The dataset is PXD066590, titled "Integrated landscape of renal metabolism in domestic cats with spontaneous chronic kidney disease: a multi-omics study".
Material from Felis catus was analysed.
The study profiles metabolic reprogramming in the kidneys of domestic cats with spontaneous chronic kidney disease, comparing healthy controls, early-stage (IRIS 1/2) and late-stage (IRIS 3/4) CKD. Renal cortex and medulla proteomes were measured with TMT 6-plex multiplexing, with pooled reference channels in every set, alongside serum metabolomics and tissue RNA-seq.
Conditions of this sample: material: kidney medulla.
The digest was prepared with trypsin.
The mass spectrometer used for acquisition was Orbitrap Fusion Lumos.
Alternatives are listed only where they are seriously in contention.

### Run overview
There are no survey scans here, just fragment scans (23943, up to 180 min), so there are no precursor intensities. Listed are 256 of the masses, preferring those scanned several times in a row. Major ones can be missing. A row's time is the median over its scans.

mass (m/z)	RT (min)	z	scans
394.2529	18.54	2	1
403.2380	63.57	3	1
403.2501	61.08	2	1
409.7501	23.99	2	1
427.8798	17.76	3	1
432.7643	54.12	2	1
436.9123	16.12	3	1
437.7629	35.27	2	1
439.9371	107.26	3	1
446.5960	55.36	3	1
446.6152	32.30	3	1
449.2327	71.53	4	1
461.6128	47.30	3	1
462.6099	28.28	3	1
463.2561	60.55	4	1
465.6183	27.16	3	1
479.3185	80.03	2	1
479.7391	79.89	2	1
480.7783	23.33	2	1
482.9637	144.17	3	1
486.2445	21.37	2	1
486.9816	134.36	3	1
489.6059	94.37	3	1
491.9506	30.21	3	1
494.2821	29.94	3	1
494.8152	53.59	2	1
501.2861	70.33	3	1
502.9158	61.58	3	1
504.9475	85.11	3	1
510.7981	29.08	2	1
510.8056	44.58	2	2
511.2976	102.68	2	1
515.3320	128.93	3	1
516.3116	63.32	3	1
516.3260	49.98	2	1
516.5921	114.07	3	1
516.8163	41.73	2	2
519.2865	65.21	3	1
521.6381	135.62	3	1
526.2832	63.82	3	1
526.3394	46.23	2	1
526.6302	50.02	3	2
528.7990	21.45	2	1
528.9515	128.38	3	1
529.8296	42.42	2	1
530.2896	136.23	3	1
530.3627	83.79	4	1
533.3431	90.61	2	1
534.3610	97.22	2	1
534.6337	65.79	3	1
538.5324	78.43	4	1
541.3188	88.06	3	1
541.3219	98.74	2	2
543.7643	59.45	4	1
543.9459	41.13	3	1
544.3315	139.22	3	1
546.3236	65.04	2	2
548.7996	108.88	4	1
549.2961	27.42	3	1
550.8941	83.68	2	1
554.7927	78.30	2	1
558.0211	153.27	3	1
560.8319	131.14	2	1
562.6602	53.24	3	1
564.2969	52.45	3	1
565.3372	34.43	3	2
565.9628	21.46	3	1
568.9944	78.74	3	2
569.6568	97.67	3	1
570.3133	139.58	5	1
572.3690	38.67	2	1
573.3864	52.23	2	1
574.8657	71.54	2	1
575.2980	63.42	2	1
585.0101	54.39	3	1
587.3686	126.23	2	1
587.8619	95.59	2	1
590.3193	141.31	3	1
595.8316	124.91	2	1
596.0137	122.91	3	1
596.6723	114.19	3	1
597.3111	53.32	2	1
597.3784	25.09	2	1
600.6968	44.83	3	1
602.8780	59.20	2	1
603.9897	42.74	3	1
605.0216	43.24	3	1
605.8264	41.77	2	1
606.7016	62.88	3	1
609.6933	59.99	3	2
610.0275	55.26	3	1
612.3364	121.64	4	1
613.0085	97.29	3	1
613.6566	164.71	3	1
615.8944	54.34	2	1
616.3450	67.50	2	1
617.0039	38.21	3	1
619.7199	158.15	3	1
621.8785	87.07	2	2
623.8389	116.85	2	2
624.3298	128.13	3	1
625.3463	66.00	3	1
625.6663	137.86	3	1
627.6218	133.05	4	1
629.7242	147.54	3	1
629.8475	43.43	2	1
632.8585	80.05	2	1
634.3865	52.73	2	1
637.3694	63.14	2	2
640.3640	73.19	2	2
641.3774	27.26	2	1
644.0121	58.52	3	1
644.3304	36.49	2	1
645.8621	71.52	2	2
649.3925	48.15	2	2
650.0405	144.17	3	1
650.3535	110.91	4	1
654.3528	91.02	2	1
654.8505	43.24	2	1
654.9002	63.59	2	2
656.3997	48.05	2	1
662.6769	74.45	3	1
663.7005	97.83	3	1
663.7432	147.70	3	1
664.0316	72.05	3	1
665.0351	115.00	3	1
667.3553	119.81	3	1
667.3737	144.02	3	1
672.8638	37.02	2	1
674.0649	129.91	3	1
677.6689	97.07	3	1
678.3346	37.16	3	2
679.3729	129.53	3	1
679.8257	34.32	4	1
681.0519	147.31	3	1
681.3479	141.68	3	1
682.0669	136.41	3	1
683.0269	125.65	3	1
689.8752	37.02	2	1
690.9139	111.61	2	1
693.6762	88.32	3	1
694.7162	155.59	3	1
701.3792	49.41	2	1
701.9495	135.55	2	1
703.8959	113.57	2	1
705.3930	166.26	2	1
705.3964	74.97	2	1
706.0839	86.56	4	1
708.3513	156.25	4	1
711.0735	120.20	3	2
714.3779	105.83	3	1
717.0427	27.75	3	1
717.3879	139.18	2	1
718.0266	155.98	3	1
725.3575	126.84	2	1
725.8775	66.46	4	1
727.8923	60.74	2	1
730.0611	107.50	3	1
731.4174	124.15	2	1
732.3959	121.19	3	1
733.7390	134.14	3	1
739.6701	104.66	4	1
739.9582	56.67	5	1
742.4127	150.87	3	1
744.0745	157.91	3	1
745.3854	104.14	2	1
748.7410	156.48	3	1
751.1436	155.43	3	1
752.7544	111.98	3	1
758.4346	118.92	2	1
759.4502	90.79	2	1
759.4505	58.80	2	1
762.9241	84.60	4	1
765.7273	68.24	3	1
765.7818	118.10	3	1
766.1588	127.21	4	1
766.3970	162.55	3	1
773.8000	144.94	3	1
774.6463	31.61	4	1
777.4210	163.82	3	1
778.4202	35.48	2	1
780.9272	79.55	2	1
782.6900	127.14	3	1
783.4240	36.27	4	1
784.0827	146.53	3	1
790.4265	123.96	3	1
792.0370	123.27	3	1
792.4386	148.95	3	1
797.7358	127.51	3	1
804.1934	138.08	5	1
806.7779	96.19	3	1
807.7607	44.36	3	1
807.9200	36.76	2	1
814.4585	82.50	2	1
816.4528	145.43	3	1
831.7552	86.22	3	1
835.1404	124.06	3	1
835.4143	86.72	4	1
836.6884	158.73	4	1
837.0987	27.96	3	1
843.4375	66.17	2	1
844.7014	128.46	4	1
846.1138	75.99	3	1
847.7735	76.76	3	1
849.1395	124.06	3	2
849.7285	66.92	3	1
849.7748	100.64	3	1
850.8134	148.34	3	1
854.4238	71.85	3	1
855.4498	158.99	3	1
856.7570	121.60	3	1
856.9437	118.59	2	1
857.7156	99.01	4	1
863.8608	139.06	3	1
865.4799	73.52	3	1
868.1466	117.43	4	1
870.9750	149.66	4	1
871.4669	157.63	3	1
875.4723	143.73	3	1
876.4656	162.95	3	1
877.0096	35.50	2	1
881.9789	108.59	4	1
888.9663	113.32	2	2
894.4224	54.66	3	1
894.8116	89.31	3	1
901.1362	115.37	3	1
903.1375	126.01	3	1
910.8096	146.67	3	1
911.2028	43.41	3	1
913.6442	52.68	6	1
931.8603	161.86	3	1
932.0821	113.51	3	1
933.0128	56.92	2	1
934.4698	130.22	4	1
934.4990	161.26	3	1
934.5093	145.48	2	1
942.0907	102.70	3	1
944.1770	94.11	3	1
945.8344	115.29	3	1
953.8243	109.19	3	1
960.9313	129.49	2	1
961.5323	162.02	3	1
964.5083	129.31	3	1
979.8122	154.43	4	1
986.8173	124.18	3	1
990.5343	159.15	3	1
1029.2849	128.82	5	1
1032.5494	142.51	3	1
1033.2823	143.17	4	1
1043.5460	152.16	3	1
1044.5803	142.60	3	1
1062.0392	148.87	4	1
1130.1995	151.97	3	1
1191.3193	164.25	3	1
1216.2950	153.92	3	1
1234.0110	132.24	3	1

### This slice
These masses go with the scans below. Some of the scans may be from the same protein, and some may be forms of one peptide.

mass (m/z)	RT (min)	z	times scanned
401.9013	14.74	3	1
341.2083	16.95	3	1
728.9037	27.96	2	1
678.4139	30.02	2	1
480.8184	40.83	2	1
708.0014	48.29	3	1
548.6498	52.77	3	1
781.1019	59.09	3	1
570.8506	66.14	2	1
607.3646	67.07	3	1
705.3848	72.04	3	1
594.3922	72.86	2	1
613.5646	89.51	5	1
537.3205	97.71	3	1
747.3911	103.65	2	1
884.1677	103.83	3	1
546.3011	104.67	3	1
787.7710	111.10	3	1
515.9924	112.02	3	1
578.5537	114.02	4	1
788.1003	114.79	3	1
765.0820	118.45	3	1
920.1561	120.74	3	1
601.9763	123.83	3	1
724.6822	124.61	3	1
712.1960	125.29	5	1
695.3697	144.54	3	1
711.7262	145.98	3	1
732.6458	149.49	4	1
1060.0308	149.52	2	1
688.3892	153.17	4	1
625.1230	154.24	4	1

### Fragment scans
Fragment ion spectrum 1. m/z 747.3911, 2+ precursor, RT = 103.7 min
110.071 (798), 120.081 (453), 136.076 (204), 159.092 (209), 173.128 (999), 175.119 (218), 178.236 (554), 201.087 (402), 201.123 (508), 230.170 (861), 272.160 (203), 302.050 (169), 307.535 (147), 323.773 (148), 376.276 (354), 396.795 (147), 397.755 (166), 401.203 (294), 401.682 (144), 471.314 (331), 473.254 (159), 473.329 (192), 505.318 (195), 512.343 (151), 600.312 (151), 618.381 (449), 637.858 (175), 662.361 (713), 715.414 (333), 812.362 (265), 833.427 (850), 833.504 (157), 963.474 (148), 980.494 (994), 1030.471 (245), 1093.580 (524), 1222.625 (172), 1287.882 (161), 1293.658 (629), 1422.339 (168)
Potential peptides:
* TVAEIFGNPNYLR (prob. 99%)
Peaks accounted for: {"175.119": "y1+", "662.361": "y5+", "833.427": "y7+", "980.494": "y8+", "1093.580": "y9+", "1222.625": "y10+", "1293.658": "y11+", "201.123": "b2+", "272.160": "b3+", "401.203": "b4+", "963.474": "y8-NH3+", "173.128": "a2+", "201.087": "AE internal", "120.081": "Imm-F", "136.076": "Imm-Y"}

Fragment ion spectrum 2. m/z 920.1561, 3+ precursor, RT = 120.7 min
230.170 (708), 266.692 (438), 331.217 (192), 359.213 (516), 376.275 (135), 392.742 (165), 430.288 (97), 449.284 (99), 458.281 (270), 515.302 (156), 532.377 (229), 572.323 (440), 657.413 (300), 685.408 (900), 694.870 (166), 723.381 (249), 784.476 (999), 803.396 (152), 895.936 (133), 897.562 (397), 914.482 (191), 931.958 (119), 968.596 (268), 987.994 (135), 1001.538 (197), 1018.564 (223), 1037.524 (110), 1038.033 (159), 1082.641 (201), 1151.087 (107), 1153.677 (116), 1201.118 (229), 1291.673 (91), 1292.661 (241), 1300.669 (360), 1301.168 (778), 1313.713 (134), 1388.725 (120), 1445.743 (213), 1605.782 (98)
Potential peptides:
* [TMT6plex]-EVGGIVLANAC[Carbamidomethyl]GPC[Carbamidomethyl]IGQWDRK[TMT6plex] (prob. 99%)
Peaks accounted for: {"376.275": "y1+", "532.377": "y2+", "266.692": "y2++", "1018.564": "y6+", "1291.673": "y8+", "1388.725": "y9+", "694.870": "y9++", "1445.743": "y10+", "723.381": "y10++", "1605.782": "y11+", "803.396": "y11++", "895.936": "y13++", "987.994": "y15++", "1037.524": "y16++", "1151.087": "y19++", "359.213": "b1+", "458.281": "b2+", "515.302": "b3+", "572.323": "b4+", "685.408": "b5+", "784.476": "b6+", "897.562": "b7+", "968.596": "b8+", "1082.641": "b9+", "1153.677": "b10+", "1313.713": "b11+", "1001.538": "y6-NH3+", "331.217": "a1+", "430.288": "a2+", "657.413": "a5+", "914.482": "prec-NH3+++", "230.170": "cleaved tag", "1038.033": "y16++ iso1"}

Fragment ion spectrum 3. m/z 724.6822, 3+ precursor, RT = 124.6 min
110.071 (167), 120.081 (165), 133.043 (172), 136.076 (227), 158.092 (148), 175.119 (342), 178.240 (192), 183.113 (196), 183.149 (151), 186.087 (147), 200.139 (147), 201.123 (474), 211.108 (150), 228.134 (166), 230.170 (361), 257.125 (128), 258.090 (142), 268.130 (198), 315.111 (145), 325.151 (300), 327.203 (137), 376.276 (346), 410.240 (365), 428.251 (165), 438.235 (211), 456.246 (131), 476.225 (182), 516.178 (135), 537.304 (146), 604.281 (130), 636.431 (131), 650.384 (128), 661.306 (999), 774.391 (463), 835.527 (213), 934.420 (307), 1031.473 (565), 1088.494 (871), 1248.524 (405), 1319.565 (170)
Potential peptides:
* EVGGIVLANAC[Carbamidomethyl]GPC[Carbamidomethyl]IGQWDR (prob. 99%)
Peaks accounted for: {"175.119": "y1+", "476.225": "y3+", "604.281": "y4+", "661.306": "y5+", "774.391": "y6+", "934.420": "y7+", "1031.473": "y8+", "1088.494": "y9+", "1248.524": "y10+", "1319.565": "y11+", "456.246": "b5+", "158.092": "y1-NH3+", "211.108": "b2-H2O+", "268.130": "b3-H2O+", "325.151": "b4-H2O+", "438.235": "b5-H2O+", "537.304": "b6-H2O+", "650.384": "b7-H2O+", "201.123": "a2+", "428.251": "a5+", "186.087": "AN internal", "228.134": "GGI internal", "257.125": "ANA internal", "258.090": "PC[Carbamidomethyl] internal", "315.111": "C[Carbamidomethyl]GP internal", "327.203": "VGGI internal", "133.043": "Imm-C(cam)"}

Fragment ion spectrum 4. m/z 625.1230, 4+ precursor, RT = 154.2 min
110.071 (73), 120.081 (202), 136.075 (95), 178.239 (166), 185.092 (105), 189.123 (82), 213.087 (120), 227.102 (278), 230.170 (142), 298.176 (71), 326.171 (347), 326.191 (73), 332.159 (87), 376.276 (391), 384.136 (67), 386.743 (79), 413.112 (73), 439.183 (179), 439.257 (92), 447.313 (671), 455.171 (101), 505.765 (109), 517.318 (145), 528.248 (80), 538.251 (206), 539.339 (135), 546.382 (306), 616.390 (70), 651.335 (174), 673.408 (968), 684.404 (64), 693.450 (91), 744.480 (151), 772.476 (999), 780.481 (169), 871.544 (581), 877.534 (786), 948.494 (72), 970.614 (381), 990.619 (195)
Potential peptides:
* [TMT6plex]-SSLVGVVVPDPEVLPSFVAK[TMT6plex] (prob. 99%)
Peaks accounted for: {"376.276": "y1+", "447.313": "y2+", "546.382": "y3+", "693.450": "y4+", "780.481": "y5+", "877.534": "y6+", "990.619": "y7+", "517.318": "b3+", "616.390": "b4+", "673.408": "b5+", "772.476": "b6+", "871.544": "b7+", "970.614": "b8+", "744.480": "a6+", "185.092": "PS internal", "213.087": "PD internal", "227.102": "PE internal", "298.176": "LPS internal", "326.171": "PEV internal", "332.159": "PSF internal", "439.183": "PDPE internal", "439.257": "PEVL internal", "538.251": "PDPEV internal", "651.335": "PDPEVL internal", "120.081": "Imm-F", "230.170": "cleaved tag"}

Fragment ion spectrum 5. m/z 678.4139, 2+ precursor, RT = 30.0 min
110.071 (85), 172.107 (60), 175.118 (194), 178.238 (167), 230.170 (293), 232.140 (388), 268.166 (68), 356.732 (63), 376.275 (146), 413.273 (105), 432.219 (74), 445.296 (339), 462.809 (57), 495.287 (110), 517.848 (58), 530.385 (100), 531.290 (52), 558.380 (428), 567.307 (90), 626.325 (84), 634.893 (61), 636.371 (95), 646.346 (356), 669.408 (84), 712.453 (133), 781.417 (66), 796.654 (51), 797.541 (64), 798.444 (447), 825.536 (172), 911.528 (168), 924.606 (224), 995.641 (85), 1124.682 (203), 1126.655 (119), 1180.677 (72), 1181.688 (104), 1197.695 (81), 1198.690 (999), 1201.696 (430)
Potential peptides:
* SK[TMT6plex]LPGIVAEGR (prob. 99%)
Peaks accounted for: {"175.118": "y1+", "232.140": "y2+", "432.219": "y4+", "531.290": "y5+", "798.444": "y8+", "911.528": "y9+", "634.893": "y10++", "445.296": "b2+", "558.380": "b3+", "712.453": "b5+", "356.732": "b5++", "825.536": "b6+", "413.273": "b6++", "924.606": "b7+", "462.809": "b7++", "995.641": "b8+", "1124.682": "b9+", "781.417": "y8-NH3+", "530.385": "a3+", "797.541": "a6+", "669.408": "prec-H2O++", "268.166": "LPG internal", "230.170": "cleaved tag"}

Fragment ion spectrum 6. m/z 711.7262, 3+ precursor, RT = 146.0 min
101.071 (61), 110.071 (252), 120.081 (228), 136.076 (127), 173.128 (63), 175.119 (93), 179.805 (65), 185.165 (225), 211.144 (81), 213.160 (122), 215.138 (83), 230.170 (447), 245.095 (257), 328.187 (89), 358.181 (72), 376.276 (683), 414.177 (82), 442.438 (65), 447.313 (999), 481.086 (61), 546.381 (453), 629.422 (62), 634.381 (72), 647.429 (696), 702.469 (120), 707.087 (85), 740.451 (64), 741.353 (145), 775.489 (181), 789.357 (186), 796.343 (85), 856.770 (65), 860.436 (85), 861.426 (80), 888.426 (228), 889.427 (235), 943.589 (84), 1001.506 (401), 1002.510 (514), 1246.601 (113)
Potential peptides:
* VLDFEHFLPM[Oxidation]LQTVAK[TMT6plex] (prob. 95%)
Peaks accounted for: {"376.276": "y1+", "447.313": "y2+", "546.381": "y3+", "647.429": "y4+", "775.489": "y5+", "213.160": "b2+", "328.187": "b3+", "741.353": "b6+", "888.426": "b7+", "1001.506": "b8+", "629.422": "y4-H2O+", "185.165": "a2+", "860.436": "a7+", "211.144": "LP internal", "245.095": "PM[Oxidation] internal", "358.181": "LPM[Oxidation] internal", "414.177": "FEH internal", "101.071": "Imm-Q", "110.071": "Imm-H", "120.081": "Imm-F", "230.170": "cleaved tag", "889.427": "b7+ iso1"}

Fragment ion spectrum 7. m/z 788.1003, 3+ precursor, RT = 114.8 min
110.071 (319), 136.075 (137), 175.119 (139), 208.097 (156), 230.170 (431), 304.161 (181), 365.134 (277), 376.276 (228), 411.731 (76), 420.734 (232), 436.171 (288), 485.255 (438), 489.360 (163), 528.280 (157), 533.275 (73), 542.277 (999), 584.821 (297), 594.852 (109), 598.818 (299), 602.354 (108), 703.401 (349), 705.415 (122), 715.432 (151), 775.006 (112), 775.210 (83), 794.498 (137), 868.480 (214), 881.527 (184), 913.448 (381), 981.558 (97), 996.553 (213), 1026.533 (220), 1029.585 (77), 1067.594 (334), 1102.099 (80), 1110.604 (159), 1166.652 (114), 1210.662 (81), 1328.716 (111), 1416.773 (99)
Potential peptides:
* [TMT6plex]-GAMLTHENIVAN[Deamidated]SSAFLK[TMT6plex] (prob. 99%)
Peaks accounted for: {"376.276": "y1+", "489.360": "y2+", "794.498": "y5+", "881.527": "y6+", "996.553": "y7+", "1067.594": "y8+", "1166.652": "y9+", "602.354": "b4+", "703.401": "b5+", "420.734": "b6++", "485.255": "b7++", "542.277": "b8++", "598.818": "b9++", "411.731": "b6-H2O++", "533.275": "b8-H2O++", "110.071": "Imm-H", "230.170": "cleaved tag"}

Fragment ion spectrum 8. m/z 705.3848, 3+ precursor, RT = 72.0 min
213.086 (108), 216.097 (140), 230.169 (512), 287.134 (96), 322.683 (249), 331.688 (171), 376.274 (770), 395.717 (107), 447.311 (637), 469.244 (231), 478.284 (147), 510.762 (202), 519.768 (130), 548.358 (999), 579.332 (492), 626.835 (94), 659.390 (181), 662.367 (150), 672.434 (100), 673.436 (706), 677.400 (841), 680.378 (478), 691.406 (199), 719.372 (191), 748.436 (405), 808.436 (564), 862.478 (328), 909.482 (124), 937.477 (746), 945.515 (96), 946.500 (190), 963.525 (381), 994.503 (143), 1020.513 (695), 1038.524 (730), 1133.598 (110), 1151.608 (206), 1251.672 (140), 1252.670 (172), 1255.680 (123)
Potential peptides:
* [TMT6plex]-TFTTQETITNAETAK[TMT6plex] (prob. 99%)
Peaks accounted for: {"376.274": "y1+", "447.311": "y2+", "548.358": "y3+", "677.400": "y4+", "748.436": "y5+", "862.478": "y6+", "963.525": "y7+", "478.284": "b2+", "579.332": "b3+", "680.378": "b4+", "808.436": "b5+", "937.477": "b6+", "1038.524": "b7+", "1151.608": "b8+", "659.390": "y4-H2O+", "945.515": "y7-H2O+", "946.500": "y7-NH3+", "662.367": "b4-H2O+", "1020.513": "b7-H2O+", "1133.598": "b8-H2O+", "909.482": "a6+", "216.097": "TN internal", "287.134": "TNA internal", "230.169": "cleaved tag"}

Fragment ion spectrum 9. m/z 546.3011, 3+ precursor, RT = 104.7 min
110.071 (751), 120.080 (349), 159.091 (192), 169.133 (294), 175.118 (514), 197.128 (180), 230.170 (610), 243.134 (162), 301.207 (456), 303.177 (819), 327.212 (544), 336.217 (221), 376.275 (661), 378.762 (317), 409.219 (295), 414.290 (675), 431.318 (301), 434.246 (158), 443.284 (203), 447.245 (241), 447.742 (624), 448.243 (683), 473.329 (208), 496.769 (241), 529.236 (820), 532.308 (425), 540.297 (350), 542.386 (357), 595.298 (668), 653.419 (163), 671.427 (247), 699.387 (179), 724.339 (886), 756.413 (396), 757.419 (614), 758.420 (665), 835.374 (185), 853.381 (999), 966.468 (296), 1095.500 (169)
Potential peptides:
* AIK[TMT6plex]ELEEWYAR (prob. 99%)
Peaks accounted for: {"175.118": "y1+", "409.219": "y3+", "595.298": "y4+", "724.339": "y5+", "853.381": "y6+", "966.468": "y7+", "1095.500": "y8+", "542.386": "b3+", "671.427": "b4+", "336.217": "b4++", "835.374": "y6-H2O+", "653.419": "b4-H2O+", "327.212": "b4-H2O++", "540.297": "prec-H2O+++", "159.091": "Imm-W", "230.170": "cleaved tag"}

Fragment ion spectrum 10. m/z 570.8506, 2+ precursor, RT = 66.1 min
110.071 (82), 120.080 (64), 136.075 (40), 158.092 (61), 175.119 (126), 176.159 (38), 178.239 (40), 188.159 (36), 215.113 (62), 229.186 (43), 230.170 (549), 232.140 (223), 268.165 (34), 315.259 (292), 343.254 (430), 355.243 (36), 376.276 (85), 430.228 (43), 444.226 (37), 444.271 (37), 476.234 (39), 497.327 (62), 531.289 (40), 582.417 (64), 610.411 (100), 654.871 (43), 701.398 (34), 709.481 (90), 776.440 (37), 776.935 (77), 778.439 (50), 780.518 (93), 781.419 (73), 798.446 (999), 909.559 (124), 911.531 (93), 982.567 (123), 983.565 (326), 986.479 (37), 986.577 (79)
Against scan 5, the neutral mass is about 215.13 Da lighter. Shared peaks include scan 5's y1+, y2+, y5+ and y8+. Shifted by that mass: that scan's b3+ to 343.254 (b1+ here), b5+ to 497.327 (b3+ here), b6+ to 610.411 (b4+ here), b7+ to 709.481 (b5+ here), b8+ to 780.518 (b6+ here).
Potential peptides:
* [TMT6plex]-LPGIVAEGR (prob. 99%)
Peaks accounted for: {"175.119": "y1+", "232.140": "y2+", "531.289": "y5+", "701.398": "y7+", "798.446": "y8+", "343.254": "b1+", "497.327": "b3+", "610.411": "b4+", "709.481": "b5+", "780.518": "b6+", "909.559": "b7+", "158.092": "y1-NH3+", "215.113": "y2-NH3+", "781.419": "y8-NH3+", "315.259": "a1+", "582.417": "a4+", "268.165": "PGI internal", "230.170": "cleaved tag"}

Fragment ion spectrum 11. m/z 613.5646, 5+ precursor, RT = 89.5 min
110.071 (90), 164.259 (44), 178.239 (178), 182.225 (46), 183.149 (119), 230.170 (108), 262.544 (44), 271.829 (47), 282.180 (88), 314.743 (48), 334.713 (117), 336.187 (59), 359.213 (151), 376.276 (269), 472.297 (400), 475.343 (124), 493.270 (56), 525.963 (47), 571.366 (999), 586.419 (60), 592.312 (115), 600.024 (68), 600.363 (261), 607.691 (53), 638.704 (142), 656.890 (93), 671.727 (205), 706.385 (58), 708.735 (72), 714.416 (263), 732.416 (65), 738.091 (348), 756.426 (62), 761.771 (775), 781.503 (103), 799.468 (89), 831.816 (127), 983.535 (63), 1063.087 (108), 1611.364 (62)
Potential peptides:
* [TMT6plex]-ELVPIAAQVDK[TMT6plex]EHRFPTAQVK[TMT6plex] (prob. 99%)
Peaks accounted for: {"376.276": "y1+", "475.343": "y2+", "656.890": "y9++", "600.363": "y11+++", "638.704": "y12+++", "671.727": "y13+++", "714.416": "y14+++", "738.091": "y15+++", "761.771": "y16+++", "799.468": "y17+++", "831.816": "y18+++", "359.213": "b1+", "472.297": "b2+", "571.366": "b3+", "781.503": "b5+", "282.180": "PIA internal", "110.071": "Imm-H", "230.170": "cleaved tag"}

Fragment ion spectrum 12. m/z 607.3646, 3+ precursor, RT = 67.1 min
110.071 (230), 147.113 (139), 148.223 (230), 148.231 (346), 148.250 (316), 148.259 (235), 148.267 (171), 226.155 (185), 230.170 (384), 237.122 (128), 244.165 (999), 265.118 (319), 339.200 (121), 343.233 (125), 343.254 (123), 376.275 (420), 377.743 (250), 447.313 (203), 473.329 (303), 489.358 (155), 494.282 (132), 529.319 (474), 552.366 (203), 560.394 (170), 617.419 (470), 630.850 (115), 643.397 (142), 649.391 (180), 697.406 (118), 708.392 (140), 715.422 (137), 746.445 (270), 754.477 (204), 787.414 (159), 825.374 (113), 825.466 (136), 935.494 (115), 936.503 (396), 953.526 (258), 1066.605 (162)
Potential peptides:
* [TMT6plex]-ALDPAAGQLHGLAK[TMT6plex] (prob. 98%)
Peaks accounted for: {"376.275": "y1+", "447.313": "y2+", "560.394": "y3+", "617.419": "y4+", "754.477": "y5+", "377.743": "y5++", "529.319": "b3+", "697.406": "b5+", "825.466": "b7+", "953.526": "b8+", "1066.605": "b9+", "630.850": "b11++", "936.503": "b8-NH3+", "110.071": "Imm-H", "230.170": "cleaved tag"}

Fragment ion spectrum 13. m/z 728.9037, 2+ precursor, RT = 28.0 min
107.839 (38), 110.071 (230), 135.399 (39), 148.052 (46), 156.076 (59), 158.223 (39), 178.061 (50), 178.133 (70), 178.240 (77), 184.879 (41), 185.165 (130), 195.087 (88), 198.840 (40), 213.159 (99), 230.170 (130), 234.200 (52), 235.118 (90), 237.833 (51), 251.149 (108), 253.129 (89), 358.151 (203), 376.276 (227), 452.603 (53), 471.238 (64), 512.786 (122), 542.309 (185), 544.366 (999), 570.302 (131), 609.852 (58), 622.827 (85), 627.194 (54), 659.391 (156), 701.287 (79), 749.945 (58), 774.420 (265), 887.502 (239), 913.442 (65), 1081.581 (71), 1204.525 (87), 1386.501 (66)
Potential peptides:
* IVYGHLDDPAK[TMT6plex] (prob. 99%)
Peaks accounted for: {"376.276": "y1+", "544.366": "y3+", "659.391": "y4+", "774.420": "y5+", "887.502": "y6+", "512.786": "y7++", "1081.581": "y8+", "622.827": "y9++", "213.159": "b2+", "570.302": "b5+", "913.442": "b8+", "185.165": "a2+", "542.309": "a5+", "195.087": "GH internal", "251.149": "HL internal", "358.151": "YGH internal", "471.238": "YGHL internal", "110.071": "Imm-H", "230.170": "cleaved tag"}

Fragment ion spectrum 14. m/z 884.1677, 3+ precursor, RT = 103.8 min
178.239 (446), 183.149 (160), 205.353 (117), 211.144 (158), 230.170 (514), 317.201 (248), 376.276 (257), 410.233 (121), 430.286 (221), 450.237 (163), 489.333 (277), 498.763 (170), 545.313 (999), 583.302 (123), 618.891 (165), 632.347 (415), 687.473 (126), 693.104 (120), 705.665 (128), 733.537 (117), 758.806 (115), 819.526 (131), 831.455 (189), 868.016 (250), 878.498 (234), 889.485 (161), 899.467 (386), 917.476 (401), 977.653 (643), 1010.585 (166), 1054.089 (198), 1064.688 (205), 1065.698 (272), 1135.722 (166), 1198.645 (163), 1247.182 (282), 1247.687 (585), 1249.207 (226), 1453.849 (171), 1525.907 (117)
Potential peptides:
* [TMT6plex]-SLDSPTSPLASETASPFK[TMT6plex]K[TMT6plex] (prob. 99%)
Peaks accounted for: {"376.276": "y1+", "733.537": "y2+", "977.653": "y4+", "489.333": "y4++", "1064.688": "y5+", "1135.722": "y6+", "618.891": "y7++", "317.201": "b1+", "430.286": "b2+", "545.313": "b3+", "632.347": "b4+", "917.476": "b7+", "1198.645": "b10+", "899.467": "b7-H2O+", "889.485": "a7+", "878.498": "prec-NH3+++", "183.149": "PL-CO internal", "211.144": "PL internal", "230.170": "cleaved tag", "1065.698": "y5+ iso1"}

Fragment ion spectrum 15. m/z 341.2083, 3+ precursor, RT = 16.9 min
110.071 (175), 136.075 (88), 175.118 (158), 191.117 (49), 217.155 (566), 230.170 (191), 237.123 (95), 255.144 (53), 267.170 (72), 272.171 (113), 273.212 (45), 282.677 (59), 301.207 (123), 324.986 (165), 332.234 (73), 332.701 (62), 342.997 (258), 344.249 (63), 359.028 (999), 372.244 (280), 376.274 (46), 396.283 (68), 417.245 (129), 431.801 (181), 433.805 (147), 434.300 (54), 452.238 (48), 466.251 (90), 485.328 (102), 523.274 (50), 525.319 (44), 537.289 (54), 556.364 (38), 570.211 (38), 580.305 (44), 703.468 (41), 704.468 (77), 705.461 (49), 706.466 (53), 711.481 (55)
Potential peptides:
* [TMT6plex]-AALAGHPR (prob. 99%)
Peaks accounted for: {"175.118": "y1+", "272.171": "y2+", "466.251": "y4+", "537.289": "y5+", "301.207": "b1+", "372.244": "b2+", "485.328": "b3+", "556.364": "b4+", "255.144": "y2-NH3+", "273.212": "a1+", "344.249": "a2+", "110.071": "Imm-H", "230.170": "cleaved tag"}

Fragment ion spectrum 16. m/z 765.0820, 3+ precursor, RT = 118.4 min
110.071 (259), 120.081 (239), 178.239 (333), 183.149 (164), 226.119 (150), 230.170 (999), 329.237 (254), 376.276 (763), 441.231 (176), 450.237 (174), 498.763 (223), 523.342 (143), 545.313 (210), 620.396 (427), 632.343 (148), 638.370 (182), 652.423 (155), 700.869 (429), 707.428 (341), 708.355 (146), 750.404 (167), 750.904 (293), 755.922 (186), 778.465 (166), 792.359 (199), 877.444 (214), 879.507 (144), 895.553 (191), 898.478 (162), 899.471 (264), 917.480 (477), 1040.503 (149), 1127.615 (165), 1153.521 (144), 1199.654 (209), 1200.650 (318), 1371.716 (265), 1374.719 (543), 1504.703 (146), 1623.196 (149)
Relative to scan 14, this peptide measures about 357.26 Da lighter. Shared peaks include scan 14's b3+, b4+, b7+ and y1+. Shifted by that mass: scan 14's y4+ to 620.396 (y3+ here), y5+ to 707.428 (y4+ here), y6+ to 778.465 (y5+ here).
Potential peptides:
* [TMT6plex]-SLDSPTSPLASETASPFK[TMT6plex] (prob. 99%)
Peaks accounted for: {"376.276": "y1+", "523.342": "y2+", "620.396": "y3+", "707.428": "y4+", "778.465": "y5+", "879.507": "y6+", "545.313": "b3+", "632.343": "b4+", "917.480": "b7+", "1127.615": "b9+", "899.471": "b7-H2O+", "120.081": "Imm-F", "230.170": "cleaved tag"}

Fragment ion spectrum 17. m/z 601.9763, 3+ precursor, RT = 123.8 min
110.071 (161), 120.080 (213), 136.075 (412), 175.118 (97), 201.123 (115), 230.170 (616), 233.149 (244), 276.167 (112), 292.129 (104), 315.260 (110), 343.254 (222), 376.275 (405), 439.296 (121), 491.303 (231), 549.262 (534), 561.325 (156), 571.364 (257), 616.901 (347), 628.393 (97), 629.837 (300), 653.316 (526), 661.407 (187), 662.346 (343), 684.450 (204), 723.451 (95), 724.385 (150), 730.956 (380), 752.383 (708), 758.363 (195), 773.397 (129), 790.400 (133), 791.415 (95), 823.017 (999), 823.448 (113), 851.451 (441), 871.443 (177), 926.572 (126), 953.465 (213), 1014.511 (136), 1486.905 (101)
Potential peptides:
* [TMT6plex]-MYEVVYQIGSETR (prob. 99%)
Peaks accounted for: {"175.118": "y1+", "276.167": "y2+", "549.262": "y5+", "662.346": "y6+", "790.400": "y7+", "953.465": "y8+", "653.316": "b3+", "752.383": "b4+", "851.451": "b5+", "1014.511": "b6+", "724.385": "a4+", "136.075": "Imm-Y", "230.170": "cleaved tag"}

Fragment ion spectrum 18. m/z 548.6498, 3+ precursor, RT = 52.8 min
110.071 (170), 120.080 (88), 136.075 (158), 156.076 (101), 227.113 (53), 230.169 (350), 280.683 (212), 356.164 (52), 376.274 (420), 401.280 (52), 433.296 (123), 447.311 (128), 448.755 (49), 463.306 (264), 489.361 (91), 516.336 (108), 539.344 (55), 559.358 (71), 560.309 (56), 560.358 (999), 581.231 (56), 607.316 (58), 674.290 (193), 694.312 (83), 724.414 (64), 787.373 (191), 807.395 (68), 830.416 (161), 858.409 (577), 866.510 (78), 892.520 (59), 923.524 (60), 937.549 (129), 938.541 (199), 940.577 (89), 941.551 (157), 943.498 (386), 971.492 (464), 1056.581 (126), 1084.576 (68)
Potential peptides:
* RVC[Carbamidomethyl]EEIAIIPSK[TMT6plex] (prob. 99%)
Peaks accounted for: {"376.274": "y1+", "463.306": "y2+", "560.358": "y3+", "280.683": "y3++", "674.290": "b5+", "787.373": "b6+", "858.409": "b7+", "971.492": "b8+", "1084.576": "b9+", "120.080": "b2-NH3++", "830.416": "a7+", "943.498": "a8+", "1056.581": "a9+", "230.169": "cleaved tag"}

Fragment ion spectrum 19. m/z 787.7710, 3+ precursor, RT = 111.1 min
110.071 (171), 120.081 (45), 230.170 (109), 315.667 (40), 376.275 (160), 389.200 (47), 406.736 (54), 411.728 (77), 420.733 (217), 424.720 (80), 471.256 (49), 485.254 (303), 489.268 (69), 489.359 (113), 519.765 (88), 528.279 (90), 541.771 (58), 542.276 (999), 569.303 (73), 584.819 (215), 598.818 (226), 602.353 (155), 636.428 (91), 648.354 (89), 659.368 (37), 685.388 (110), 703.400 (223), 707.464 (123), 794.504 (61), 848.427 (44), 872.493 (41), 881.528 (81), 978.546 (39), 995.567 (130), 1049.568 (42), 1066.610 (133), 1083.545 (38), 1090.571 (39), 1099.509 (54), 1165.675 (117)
Compared with scan 7, the neutral mass is about 0.99 Da lighter. Shared peaks include scan 7's b6++, b7++, b8++, b9++, y1+, y2+, y5+ and y6+. Shifted by that mass: scan 7's y7+ to 995.567, y8+ to 1066.610, y9+ to 1165.675.
Potential peptides:
* [TMT6plex]-GAMLTHENIVANSSAFLK[TMT6plex] (prob. 99%)
Peaks accounted for: {"376.275": "y1+", "489.359": "y2+", "636.428": "y3+", "707.464": "y4+", "794.504": "y5+", "881.528": "y6+", "995.567": "y7+", "1066.610": "y8+", "1165.675": "y9+", "489.268": "b3+", "602.353": "b4+", "703.400": "b5+", "420.733": "b6++", "485.254": "b7++", "1083.545": "b8+", "542.276": "b8++", "598.818": "b9++", "648.354": "b10++", "978.546": "y7-NH3+", "471.256": "b3-H2O+", "685.388": "b5-H2O+", "411.728": "b6-H2O++", "110.071": "Imm-H", "120.081": "Imm-F", "230.170": "cleaved tag"}

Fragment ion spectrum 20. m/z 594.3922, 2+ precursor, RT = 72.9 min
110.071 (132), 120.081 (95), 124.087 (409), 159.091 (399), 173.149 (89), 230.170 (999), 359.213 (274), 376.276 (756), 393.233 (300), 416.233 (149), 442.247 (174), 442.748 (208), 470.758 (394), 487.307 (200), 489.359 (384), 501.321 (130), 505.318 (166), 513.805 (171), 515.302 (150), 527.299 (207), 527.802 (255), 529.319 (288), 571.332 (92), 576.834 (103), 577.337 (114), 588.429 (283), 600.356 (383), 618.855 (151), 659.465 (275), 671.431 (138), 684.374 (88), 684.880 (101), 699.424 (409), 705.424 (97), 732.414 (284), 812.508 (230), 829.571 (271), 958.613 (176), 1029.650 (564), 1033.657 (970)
Potential peptides:
* [TMT6plex]-EGLAVLK[TMT6plex] (prob. 99%)
Peaks accounted for: {"376.276": "y1+", "489.359": "y2+", "588.429": "y3+", "659.465": "y4+", "829.571": "y6+", "359.213": "b1+", "416.233": "b2+", "529.319": "b3+", "600.356": "b4+", "699.424": "b5+", "812.508": "b6+", "501.321": "a3+", "671.431": "a5+", "230.170": "cleaved tag"}

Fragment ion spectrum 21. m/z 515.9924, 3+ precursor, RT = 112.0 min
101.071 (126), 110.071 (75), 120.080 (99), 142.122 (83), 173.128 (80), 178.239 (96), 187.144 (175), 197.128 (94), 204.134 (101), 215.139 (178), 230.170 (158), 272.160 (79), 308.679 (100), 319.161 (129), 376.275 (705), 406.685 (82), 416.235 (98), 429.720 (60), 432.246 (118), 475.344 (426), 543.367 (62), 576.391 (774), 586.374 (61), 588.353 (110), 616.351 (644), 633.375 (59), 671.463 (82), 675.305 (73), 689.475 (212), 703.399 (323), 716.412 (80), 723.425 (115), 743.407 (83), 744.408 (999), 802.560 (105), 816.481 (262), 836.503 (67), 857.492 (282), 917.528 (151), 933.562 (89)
Potential peptides:
* [TMT6plex]-ADTVQLLTVK[TMT6plex] (prob. 99%)
Peaks accounted for: {"376.275": "y1+", "475.344": "y2+", "576.391": "y3+", "689.475": "y4+", "802.560": "y5+", "416.235": "b2+", "616.351": "b4+", "744.408": "b5+", "857.492": "b6+", "671.463": "y4-H2O+", "588.353": "a4+", "716.412": "a5+", "187.144": "LT-CO internal", "197.128": "LT-H2O internal", "215.139": "LT internal", "101.071": "Imm-Q", "230.170": "cleaved tag"}

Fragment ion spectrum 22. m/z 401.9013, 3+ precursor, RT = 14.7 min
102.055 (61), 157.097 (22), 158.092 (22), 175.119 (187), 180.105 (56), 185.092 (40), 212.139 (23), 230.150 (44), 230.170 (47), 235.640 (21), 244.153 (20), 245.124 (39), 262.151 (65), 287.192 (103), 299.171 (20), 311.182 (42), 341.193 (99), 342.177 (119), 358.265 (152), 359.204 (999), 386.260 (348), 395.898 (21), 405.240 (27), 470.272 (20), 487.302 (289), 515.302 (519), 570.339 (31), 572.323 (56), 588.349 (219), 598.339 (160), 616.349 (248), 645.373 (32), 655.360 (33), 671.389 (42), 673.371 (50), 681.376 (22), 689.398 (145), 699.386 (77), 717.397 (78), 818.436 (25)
Potential peptides:
* [TMT6plex]-AVSEVSINR (prob. 85%)
* another sequence or form (prob. 15%)
Peaks accounted for: {"175.119": "y1+", "588.349": "y5+", "717.397": "y6+", "359.204": "y6++", "487.302": "b3+", "616.349": "b4+", "158.092": "y1-NH3+", "570.339": "y5-H2O+", "699.386": "y6-H2O+", "598.339": "b4-H2O+", "395.898": "prec-H2O+++", "102.055": "Imm-E", "230.170": "cleaved tag"}

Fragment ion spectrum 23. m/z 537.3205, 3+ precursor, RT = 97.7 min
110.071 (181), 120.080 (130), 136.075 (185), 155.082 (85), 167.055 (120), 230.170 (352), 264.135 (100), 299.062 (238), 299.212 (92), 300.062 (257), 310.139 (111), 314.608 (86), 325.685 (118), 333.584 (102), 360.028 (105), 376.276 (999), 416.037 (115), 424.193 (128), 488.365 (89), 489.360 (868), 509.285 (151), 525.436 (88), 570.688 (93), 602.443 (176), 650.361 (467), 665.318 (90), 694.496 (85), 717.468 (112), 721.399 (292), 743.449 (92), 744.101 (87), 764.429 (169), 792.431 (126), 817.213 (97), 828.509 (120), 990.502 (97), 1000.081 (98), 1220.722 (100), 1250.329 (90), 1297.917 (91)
Potential peptides:
* HNTALLAATDLLK[TMT6plex] (prob. 99%)
Peaks accounted for: {"376.276": "y1+", "489.360": "y2+", "602.443": "y3+", "717.468": "y4+", "424.193": "b4+", "650.361": "b6+", "325.685": "b6++", "721.399": "b7+", "792.431": "b8+", "990.502": "b10-H2O+", "110.071": "Imm-H", "230.170": "cleaved tag"}

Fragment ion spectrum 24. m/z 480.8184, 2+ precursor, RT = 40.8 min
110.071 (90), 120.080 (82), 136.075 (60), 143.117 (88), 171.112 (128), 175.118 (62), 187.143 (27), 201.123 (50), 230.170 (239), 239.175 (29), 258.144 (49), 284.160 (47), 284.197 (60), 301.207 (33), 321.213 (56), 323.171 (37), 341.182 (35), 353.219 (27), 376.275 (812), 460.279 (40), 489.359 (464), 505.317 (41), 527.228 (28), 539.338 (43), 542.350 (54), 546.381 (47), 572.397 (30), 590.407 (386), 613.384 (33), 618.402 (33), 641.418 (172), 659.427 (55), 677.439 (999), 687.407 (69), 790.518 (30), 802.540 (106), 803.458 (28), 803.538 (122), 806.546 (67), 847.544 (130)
Potential peptides:
* LGISTIK[TMT6plex] (prob. 99%)
Peaks accounted for: {"376.275": "y1+", "489.359": "y2+", "590.407": "y3+", "677.439": "y4+", "790.518": "y5+", "847.544": "y6+", "171.112": "b2+", "284.197": "b3+", "572.397": "y3-H2O+", "659.427": "y4-H2O+", "353.219": "b4-H2O+", "143.117": "a2+", "201.123": "IS internal", "258.144": "GIS internal", "230.170": "cleaved tag"}

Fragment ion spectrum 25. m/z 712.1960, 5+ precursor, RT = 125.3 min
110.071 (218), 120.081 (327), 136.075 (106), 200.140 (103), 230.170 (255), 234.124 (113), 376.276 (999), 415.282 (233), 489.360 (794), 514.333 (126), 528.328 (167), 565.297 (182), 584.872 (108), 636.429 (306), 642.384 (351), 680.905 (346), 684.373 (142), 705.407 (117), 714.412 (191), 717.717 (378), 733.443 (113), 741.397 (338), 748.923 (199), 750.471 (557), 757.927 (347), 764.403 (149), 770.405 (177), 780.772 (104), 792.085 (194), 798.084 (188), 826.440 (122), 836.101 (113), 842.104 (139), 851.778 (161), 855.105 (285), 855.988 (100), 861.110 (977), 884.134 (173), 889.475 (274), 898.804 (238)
Potential peptides:
* [TMT6plex]-K[TMT6plex]IEPELDGSSPVTSHDASTNGLINFIK[TMT6plex] (prob. 99%)
Peaks accounted for: {"376.276": "y1+", "489.360": "y2+", "636.429": "y3+", "750.471": "y4+", "415.282": "b3++", "528.328": "b5++", "584.872": "b6++", "642.384": "b7++", "714.412": "b9++", "757.927": "b10++", "855.988": "b12++", "717.717": "b16+++", "741.397": "b17+++", "770.405": "b18+++", "842.104": "b20+++", "861.110": "b21+++", "898.804": "b22+++", "733.443": "y4-NH3+", "705.407": "b9-H2O++", "748.923": "b10-H2O++", "110.071": "Imm-H", "120.081": "Imm-F", "230.170": "cleaved tag"}

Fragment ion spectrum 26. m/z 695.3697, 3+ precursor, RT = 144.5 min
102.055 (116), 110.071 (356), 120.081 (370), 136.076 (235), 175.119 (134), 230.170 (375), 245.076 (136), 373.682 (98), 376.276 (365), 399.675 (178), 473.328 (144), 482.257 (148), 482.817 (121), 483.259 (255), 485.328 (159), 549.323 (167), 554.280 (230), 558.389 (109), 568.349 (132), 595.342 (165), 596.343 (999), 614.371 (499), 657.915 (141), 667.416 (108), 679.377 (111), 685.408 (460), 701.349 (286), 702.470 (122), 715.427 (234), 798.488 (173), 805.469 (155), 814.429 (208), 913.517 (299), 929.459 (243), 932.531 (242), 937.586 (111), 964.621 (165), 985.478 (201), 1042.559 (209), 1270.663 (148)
Potential peptides:
* [TMT6plex]-AALEAIDELDLFGAHGGR (prob. 99%)
Peaks accounted for: {"175.119": "y1+", "554.280": "y6+", "701.349": "y7+", "814.429": "y8+", "929.459": "y9+", "485.328": "b3+", "614.371": "b4+", "685.408": "b5+", "798.488": "b6+", "913.517": "b7+", "1042.559": "b8+", "1270.663": "b10+", "245.076": "DE internal", "102.055": "Imm-E", "110.071": "Imm-H", "120.081": "Imm-F", "230.170": "cleaved tag"}

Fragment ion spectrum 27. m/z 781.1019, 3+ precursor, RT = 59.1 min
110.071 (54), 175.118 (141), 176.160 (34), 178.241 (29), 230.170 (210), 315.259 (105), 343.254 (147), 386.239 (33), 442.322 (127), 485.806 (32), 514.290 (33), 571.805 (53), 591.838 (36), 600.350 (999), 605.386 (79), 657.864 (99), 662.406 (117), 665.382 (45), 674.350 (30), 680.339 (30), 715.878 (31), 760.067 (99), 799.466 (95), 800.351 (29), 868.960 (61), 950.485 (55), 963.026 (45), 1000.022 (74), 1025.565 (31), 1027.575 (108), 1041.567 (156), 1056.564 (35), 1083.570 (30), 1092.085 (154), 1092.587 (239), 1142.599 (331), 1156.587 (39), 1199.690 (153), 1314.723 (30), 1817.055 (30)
Potential peptides:
* [TMT6plex]-IVYGHLDDPAK[TMT6plex]QEIER (prob. 99%)
Peaks accounted for: {"175.118": "y1+", "674.350": "y5+", "1199.690": "y8+", "600.350": "y8++", "1314.723": "y9+", "657.864": "y9++", "868.960": "y13++", "950.485": "y14++", "1000.022": "y15++", "343.254": "b1+", "442.322": "b2+", "605.386": "b3+", "662.406": "b4+", "799.466": "b5+", "1027.575": "b7+", "514.290": "b7++", "1142.599": "b8+", "571.805": "b8++", "963.026": "b13++", "591.838": "y8-NH3++", "315.259": "a1+", "110.071": "Imm-H", "230.170": "cleaved tag"}

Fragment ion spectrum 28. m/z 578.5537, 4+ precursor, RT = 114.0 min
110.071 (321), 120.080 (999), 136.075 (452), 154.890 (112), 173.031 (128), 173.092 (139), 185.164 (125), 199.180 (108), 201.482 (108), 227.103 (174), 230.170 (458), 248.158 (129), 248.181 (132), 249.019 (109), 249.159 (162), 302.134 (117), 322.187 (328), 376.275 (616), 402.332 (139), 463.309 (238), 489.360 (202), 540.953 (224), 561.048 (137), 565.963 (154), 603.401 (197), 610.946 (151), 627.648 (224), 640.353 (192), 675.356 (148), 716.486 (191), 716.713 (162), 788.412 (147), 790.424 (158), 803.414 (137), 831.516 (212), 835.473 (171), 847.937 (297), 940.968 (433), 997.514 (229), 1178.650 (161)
Potential peptides: not identified

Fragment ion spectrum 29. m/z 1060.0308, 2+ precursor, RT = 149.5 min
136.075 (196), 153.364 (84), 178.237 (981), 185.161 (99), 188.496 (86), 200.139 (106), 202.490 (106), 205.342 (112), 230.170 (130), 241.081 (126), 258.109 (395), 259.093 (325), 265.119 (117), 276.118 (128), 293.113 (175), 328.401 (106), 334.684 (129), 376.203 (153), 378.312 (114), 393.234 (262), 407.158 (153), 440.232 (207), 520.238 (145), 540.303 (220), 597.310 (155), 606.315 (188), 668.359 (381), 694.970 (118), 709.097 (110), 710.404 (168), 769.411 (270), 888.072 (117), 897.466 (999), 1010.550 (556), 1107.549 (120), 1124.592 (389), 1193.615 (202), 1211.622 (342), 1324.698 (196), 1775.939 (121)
Potential peptides:
* [TMT6plex]-YFQTQINSLYENIQE (prob. 99%)
Peaks accounted for: {"276.118": "y2+", "393.234": "b1+", "540.303": "b2+", "668.359": "b3+", "769.411": "b4+", "897.466": "b5+", "1010.550": "b6+", "1124.592": "b7+", "1211.622": "b8+", "1324.698": "b9+", "258.109": "y2-H2O+", "259.093": "y2-NH3+", "1193.615": "b8-H2O+", "265.119": "YE-CO internal", "293.113": "YE internal", "407.158": "YEN internal", "520.238": "LYEN internal", "136.075": "Imm-Y", "230.170": "cleaved tag"}

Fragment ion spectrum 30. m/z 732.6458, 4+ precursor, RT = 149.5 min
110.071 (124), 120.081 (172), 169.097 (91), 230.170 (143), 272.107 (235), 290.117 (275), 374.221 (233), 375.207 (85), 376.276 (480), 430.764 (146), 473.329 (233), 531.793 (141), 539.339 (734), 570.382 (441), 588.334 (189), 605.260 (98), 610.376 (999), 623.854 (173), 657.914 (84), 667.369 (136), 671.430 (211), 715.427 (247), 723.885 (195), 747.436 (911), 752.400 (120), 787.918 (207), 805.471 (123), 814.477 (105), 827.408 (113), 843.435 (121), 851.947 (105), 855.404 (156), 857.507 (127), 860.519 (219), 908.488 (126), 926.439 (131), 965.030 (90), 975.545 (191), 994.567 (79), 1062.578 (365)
Potential peptides:
* VDNPAIEFLLLQASDGIHHWTPPK[TMT6plex] (prob. 90%)
Peaks accounted for: {"376.276": "y1+", "473.329": "y2+", "570.382": "y3+", "671.430": "y4+", "857.507": "y5+", "994.567": "y6+", "752.400": "y11++", "787.918": "y12++", "851.947": "y13++", "908.488": "y14++", "965.030": "y15++", "843.435": "y13-NH3++", "110.071": "Imm-H", "120.081": "Imm-F", "230.170": "cleaved tag"}

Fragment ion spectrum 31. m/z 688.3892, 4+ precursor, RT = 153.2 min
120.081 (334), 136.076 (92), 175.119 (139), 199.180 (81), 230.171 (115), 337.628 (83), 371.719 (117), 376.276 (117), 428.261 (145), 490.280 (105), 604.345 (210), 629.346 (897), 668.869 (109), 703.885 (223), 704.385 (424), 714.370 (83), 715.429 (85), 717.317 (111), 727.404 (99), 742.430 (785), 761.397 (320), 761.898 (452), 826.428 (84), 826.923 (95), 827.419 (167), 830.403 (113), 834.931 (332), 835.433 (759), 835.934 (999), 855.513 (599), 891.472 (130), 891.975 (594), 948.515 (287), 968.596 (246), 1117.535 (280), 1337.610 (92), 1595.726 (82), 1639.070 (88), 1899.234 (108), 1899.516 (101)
Potential peptides:
* [TMT6plex]-NGVEILLLFDAENLGK[TMT6plex]ENFR with an M+1 precursor (prob. 90%)
Peaks accounted for: {"175.119": "y1+", "490.280": "y6++", "703.885": "y10++", "761.397": "y11++", "834.931": "y12++", "891.472": "y13++", "629.346": "b4+", "742.430": "b5+", "855.513": "b6+", "968.596": "b7+", "120.081": "Imm-F", "230.171": "cleaved tag", "704.385": "y10++ iso1", "761.898": "y11++ iso1", "835.433": "y12++ iso1", "835.934": "y12++ iso2", "891.975": "y13++ iso1"}

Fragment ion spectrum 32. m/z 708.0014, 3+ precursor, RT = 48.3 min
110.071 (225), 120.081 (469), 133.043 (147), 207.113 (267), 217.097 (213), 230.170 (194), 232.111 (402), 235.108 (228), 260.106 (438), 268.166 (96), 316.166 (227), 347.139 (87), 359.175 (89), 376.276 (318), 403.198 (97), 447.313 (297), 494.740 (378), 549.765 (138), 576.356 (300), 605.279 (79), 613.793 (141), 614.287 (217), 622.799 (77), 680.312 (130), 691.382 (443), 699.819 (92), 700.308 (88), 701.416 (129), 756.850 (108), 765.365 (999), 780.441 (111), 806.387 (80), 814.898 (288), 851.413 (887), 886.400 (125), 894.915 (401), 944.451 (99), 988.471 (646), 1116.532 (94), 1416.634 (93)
Potential peptides:
* FSVC[Carbamidomethyl]VLGDQQHC[Carbamidomethyl]DEAK[TMT6plex] (prob. 99%)
Peaks accounted for: {"376.276": "y1+", "447.313": "y2+", "576.356": "y3+", "691.382": "y4+", "851.413": "y5+", "988.471": "y6+", "494.740": "y6++", "1116.532": "y7+", "622.799": "y8++", "680.312": "y9++", "1416.634": "y10+", "765.365": "y11++", "814.898": "y12++", "894.915": "y13++", "944.451": "y14++", "235.108": "b2+", "549.765": "y7-H2O++", "613.793": "y8-H2O++", "614.287": "y8-NH3++", "699.819": "y10-H2O++", "700.308": "y10-NH3++", "756.850": "y11-NH3++", "806.387": "y12-NH3++", "886.400": "y13-NH3++", "217.097": "b2-H2O+", "316.166": "b3-H2O+", "207.113": "a2+", "232.111": "VC[Carbamidomethyl]-CO internal", "260.106": "VC[Carbamidomethyl] internal", "347.139": "SVC[Carbamidomethyl] internal", "359.175": "VC[Carbamidomethyl]V internal", "110.071": "Imm-H", "120.081": "Imm-F", "133.043": "Imm-C(cam)", "230.170": "cleaved tag"}

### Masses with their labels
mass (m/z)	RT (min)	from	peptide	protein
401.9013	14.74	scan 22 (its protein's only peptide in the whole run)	[TMT6plex]-AVSEVSINR	DLGAP1 (rests on one peptide)
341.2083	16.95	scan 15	[TMT6plex]-AALAGHPR	SDF2L1
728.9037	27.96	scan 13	IVYGHLDDPAK[TMT6plex]	ACO2
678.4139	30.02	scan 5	SK[TMT6plex]LPGIVAEGR	SERPINC1
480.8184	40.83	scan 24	LGISTIK[TMT6plex]	GATM
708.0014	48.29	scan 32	FSVC[Carbamidomethyl]VLGDQQHC[Carbamidomethyl]DEAK[TMT6plex]	RPL10A
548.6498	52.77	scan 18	RVC[Carbamidomethyl]EEIAIIPSK[TMT6plex]	RPS17
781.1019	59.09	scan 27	[TMT6plex]-IVYGHLDDPAK[TMT6plex]QEIER	ACO2
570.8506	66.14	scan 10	[TMT6plex]-LPGIVAEGR	SERPINC1
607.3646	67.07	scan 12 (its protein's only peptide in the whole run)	[TMT6plex]-ALDPAAGQLHGLAK[TMT6plex]	NUP210 (rests on one peptide)
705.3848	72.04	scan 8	[TMT6plex]-TFTTQETITNAETAK[TMT6plex]	GPI
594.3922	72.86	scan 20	[TMT6plex]-EGLAVLK[TMT6plex]	AGPAT5
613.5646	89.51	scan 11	[TMT6plex]-ELVPIAAQVDK[TMT6plex]EHRFPTAQVK[TMT6plex]	ACADS
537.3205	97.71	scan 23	HNTALLAATDLLK[TMT6plex]	COQ6
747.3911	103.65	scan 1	TVAEIFGNPNYLR	PSMD5
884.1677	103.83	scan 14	[TMT6plex]-SLDSPTSPLASETASPFK[TMT6plex]K[TMT6plex]	AKAP12
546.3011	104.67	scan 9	AIK[TMT6plex]ELEEWYAR	CLTA
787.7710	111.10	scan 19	[TMT6plex]-GAMLTHENIVANSSAFLK[TMT6plex]	ACSL5
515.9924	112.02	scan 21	[TMT6plex]-ADTVQLLTVK[TMT6plex]	AKAP12
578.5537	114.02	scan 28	unassigned	-
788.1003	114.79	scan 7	[TMT6plex]-GAMLTHENIVAN[Deamidated]SSAFLK[TMT6plex]	ACSL5
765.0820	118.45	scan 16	[TMT6plex]-SLDSPTSPLASETASPFK[TMT6plex]	AKAP12
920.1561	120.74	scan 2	[TMT6plex]-EVGGIVLANAC[Carbamidomethyl]GPC[Carbamidomethyl]IGQWDRK[TMT6plex]	ACO2
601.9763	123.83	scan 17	[TMT6plex]-MYEVVYQIGSETR	PCYOX1
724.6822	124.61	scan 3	EVGGIVLANAC[Carbamidomethyl]GPC[Carbamidomethyl]IGQWDR	ACO2
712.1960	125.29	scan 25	[TMT6plex]-K[TMT6plex]IEPELDGSSPVTSHDASTNGLINFIK[TMT6plex]	GPI
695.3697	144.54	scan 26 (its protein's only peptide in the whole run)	[TMT6plex]-AALEAIDELDLFGAHGGR	PHKA2 (rests on one peptide)
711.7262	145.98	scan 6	VLDFEHFLPM[Oxidation]LQTVAK[TMT6plex]	MYL6B
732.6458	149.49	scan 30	VDNPAIEFLLLQASDGIHHWTPPK[TMT6plex]	NUDT2
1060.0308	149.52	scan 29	[TMT6plex]-YFQTQINSLYENIQE	ACSL5
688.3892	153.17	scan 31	[TMT6plex]-NGVEILLLFDAENLGK[TMT6plex]ENFR with an M+1 precursor	ACSL5
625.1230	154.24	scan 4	[TMT6plex]-SSLVGVVVPDPEVLPSFVAK[TMT6plex]	ACSL5

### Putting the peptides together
- Scans 2, 3, 13 and 27: 4 peptides of Aconitate hydratase, mitochondrial (ACO2, A0ABI8ADN6). These scans cover residues 76-91 and 445-465 of its 788 residues.
- Scans 4, 7, 19, 29 and 31: 4 peptides of Long-chain-fatty-acid--CoA ligase (ACSL5, A0ABI7W132). These scans cover residues 279-298, 323-340, 633-652 and 722-736 of its 736 residues.
- Scans 5 and 10: 2 peptides of Serpin family C member 1 (SERPINC1, A0ABI7WBH0). These scans cover residues 381-391 of its 449 residues.
- Scans 8 and 25: 2 peptides of Glucose-6-phosphate isomerase (GPI, A0ABI7XMM7). These scans cover residues 292-306 and 604-630 of its 638 residues.
- Scans 14, 16 and 21: 3 peptides of A kinase-anchoring proteins AKAP-5 and AKAP-12 calmodulin (CaM)-binding domain-containing protein (AKAP12, A0ABI7Y1Y1). These scans cover residues 95-104 and 183-201 of its 1675 residues.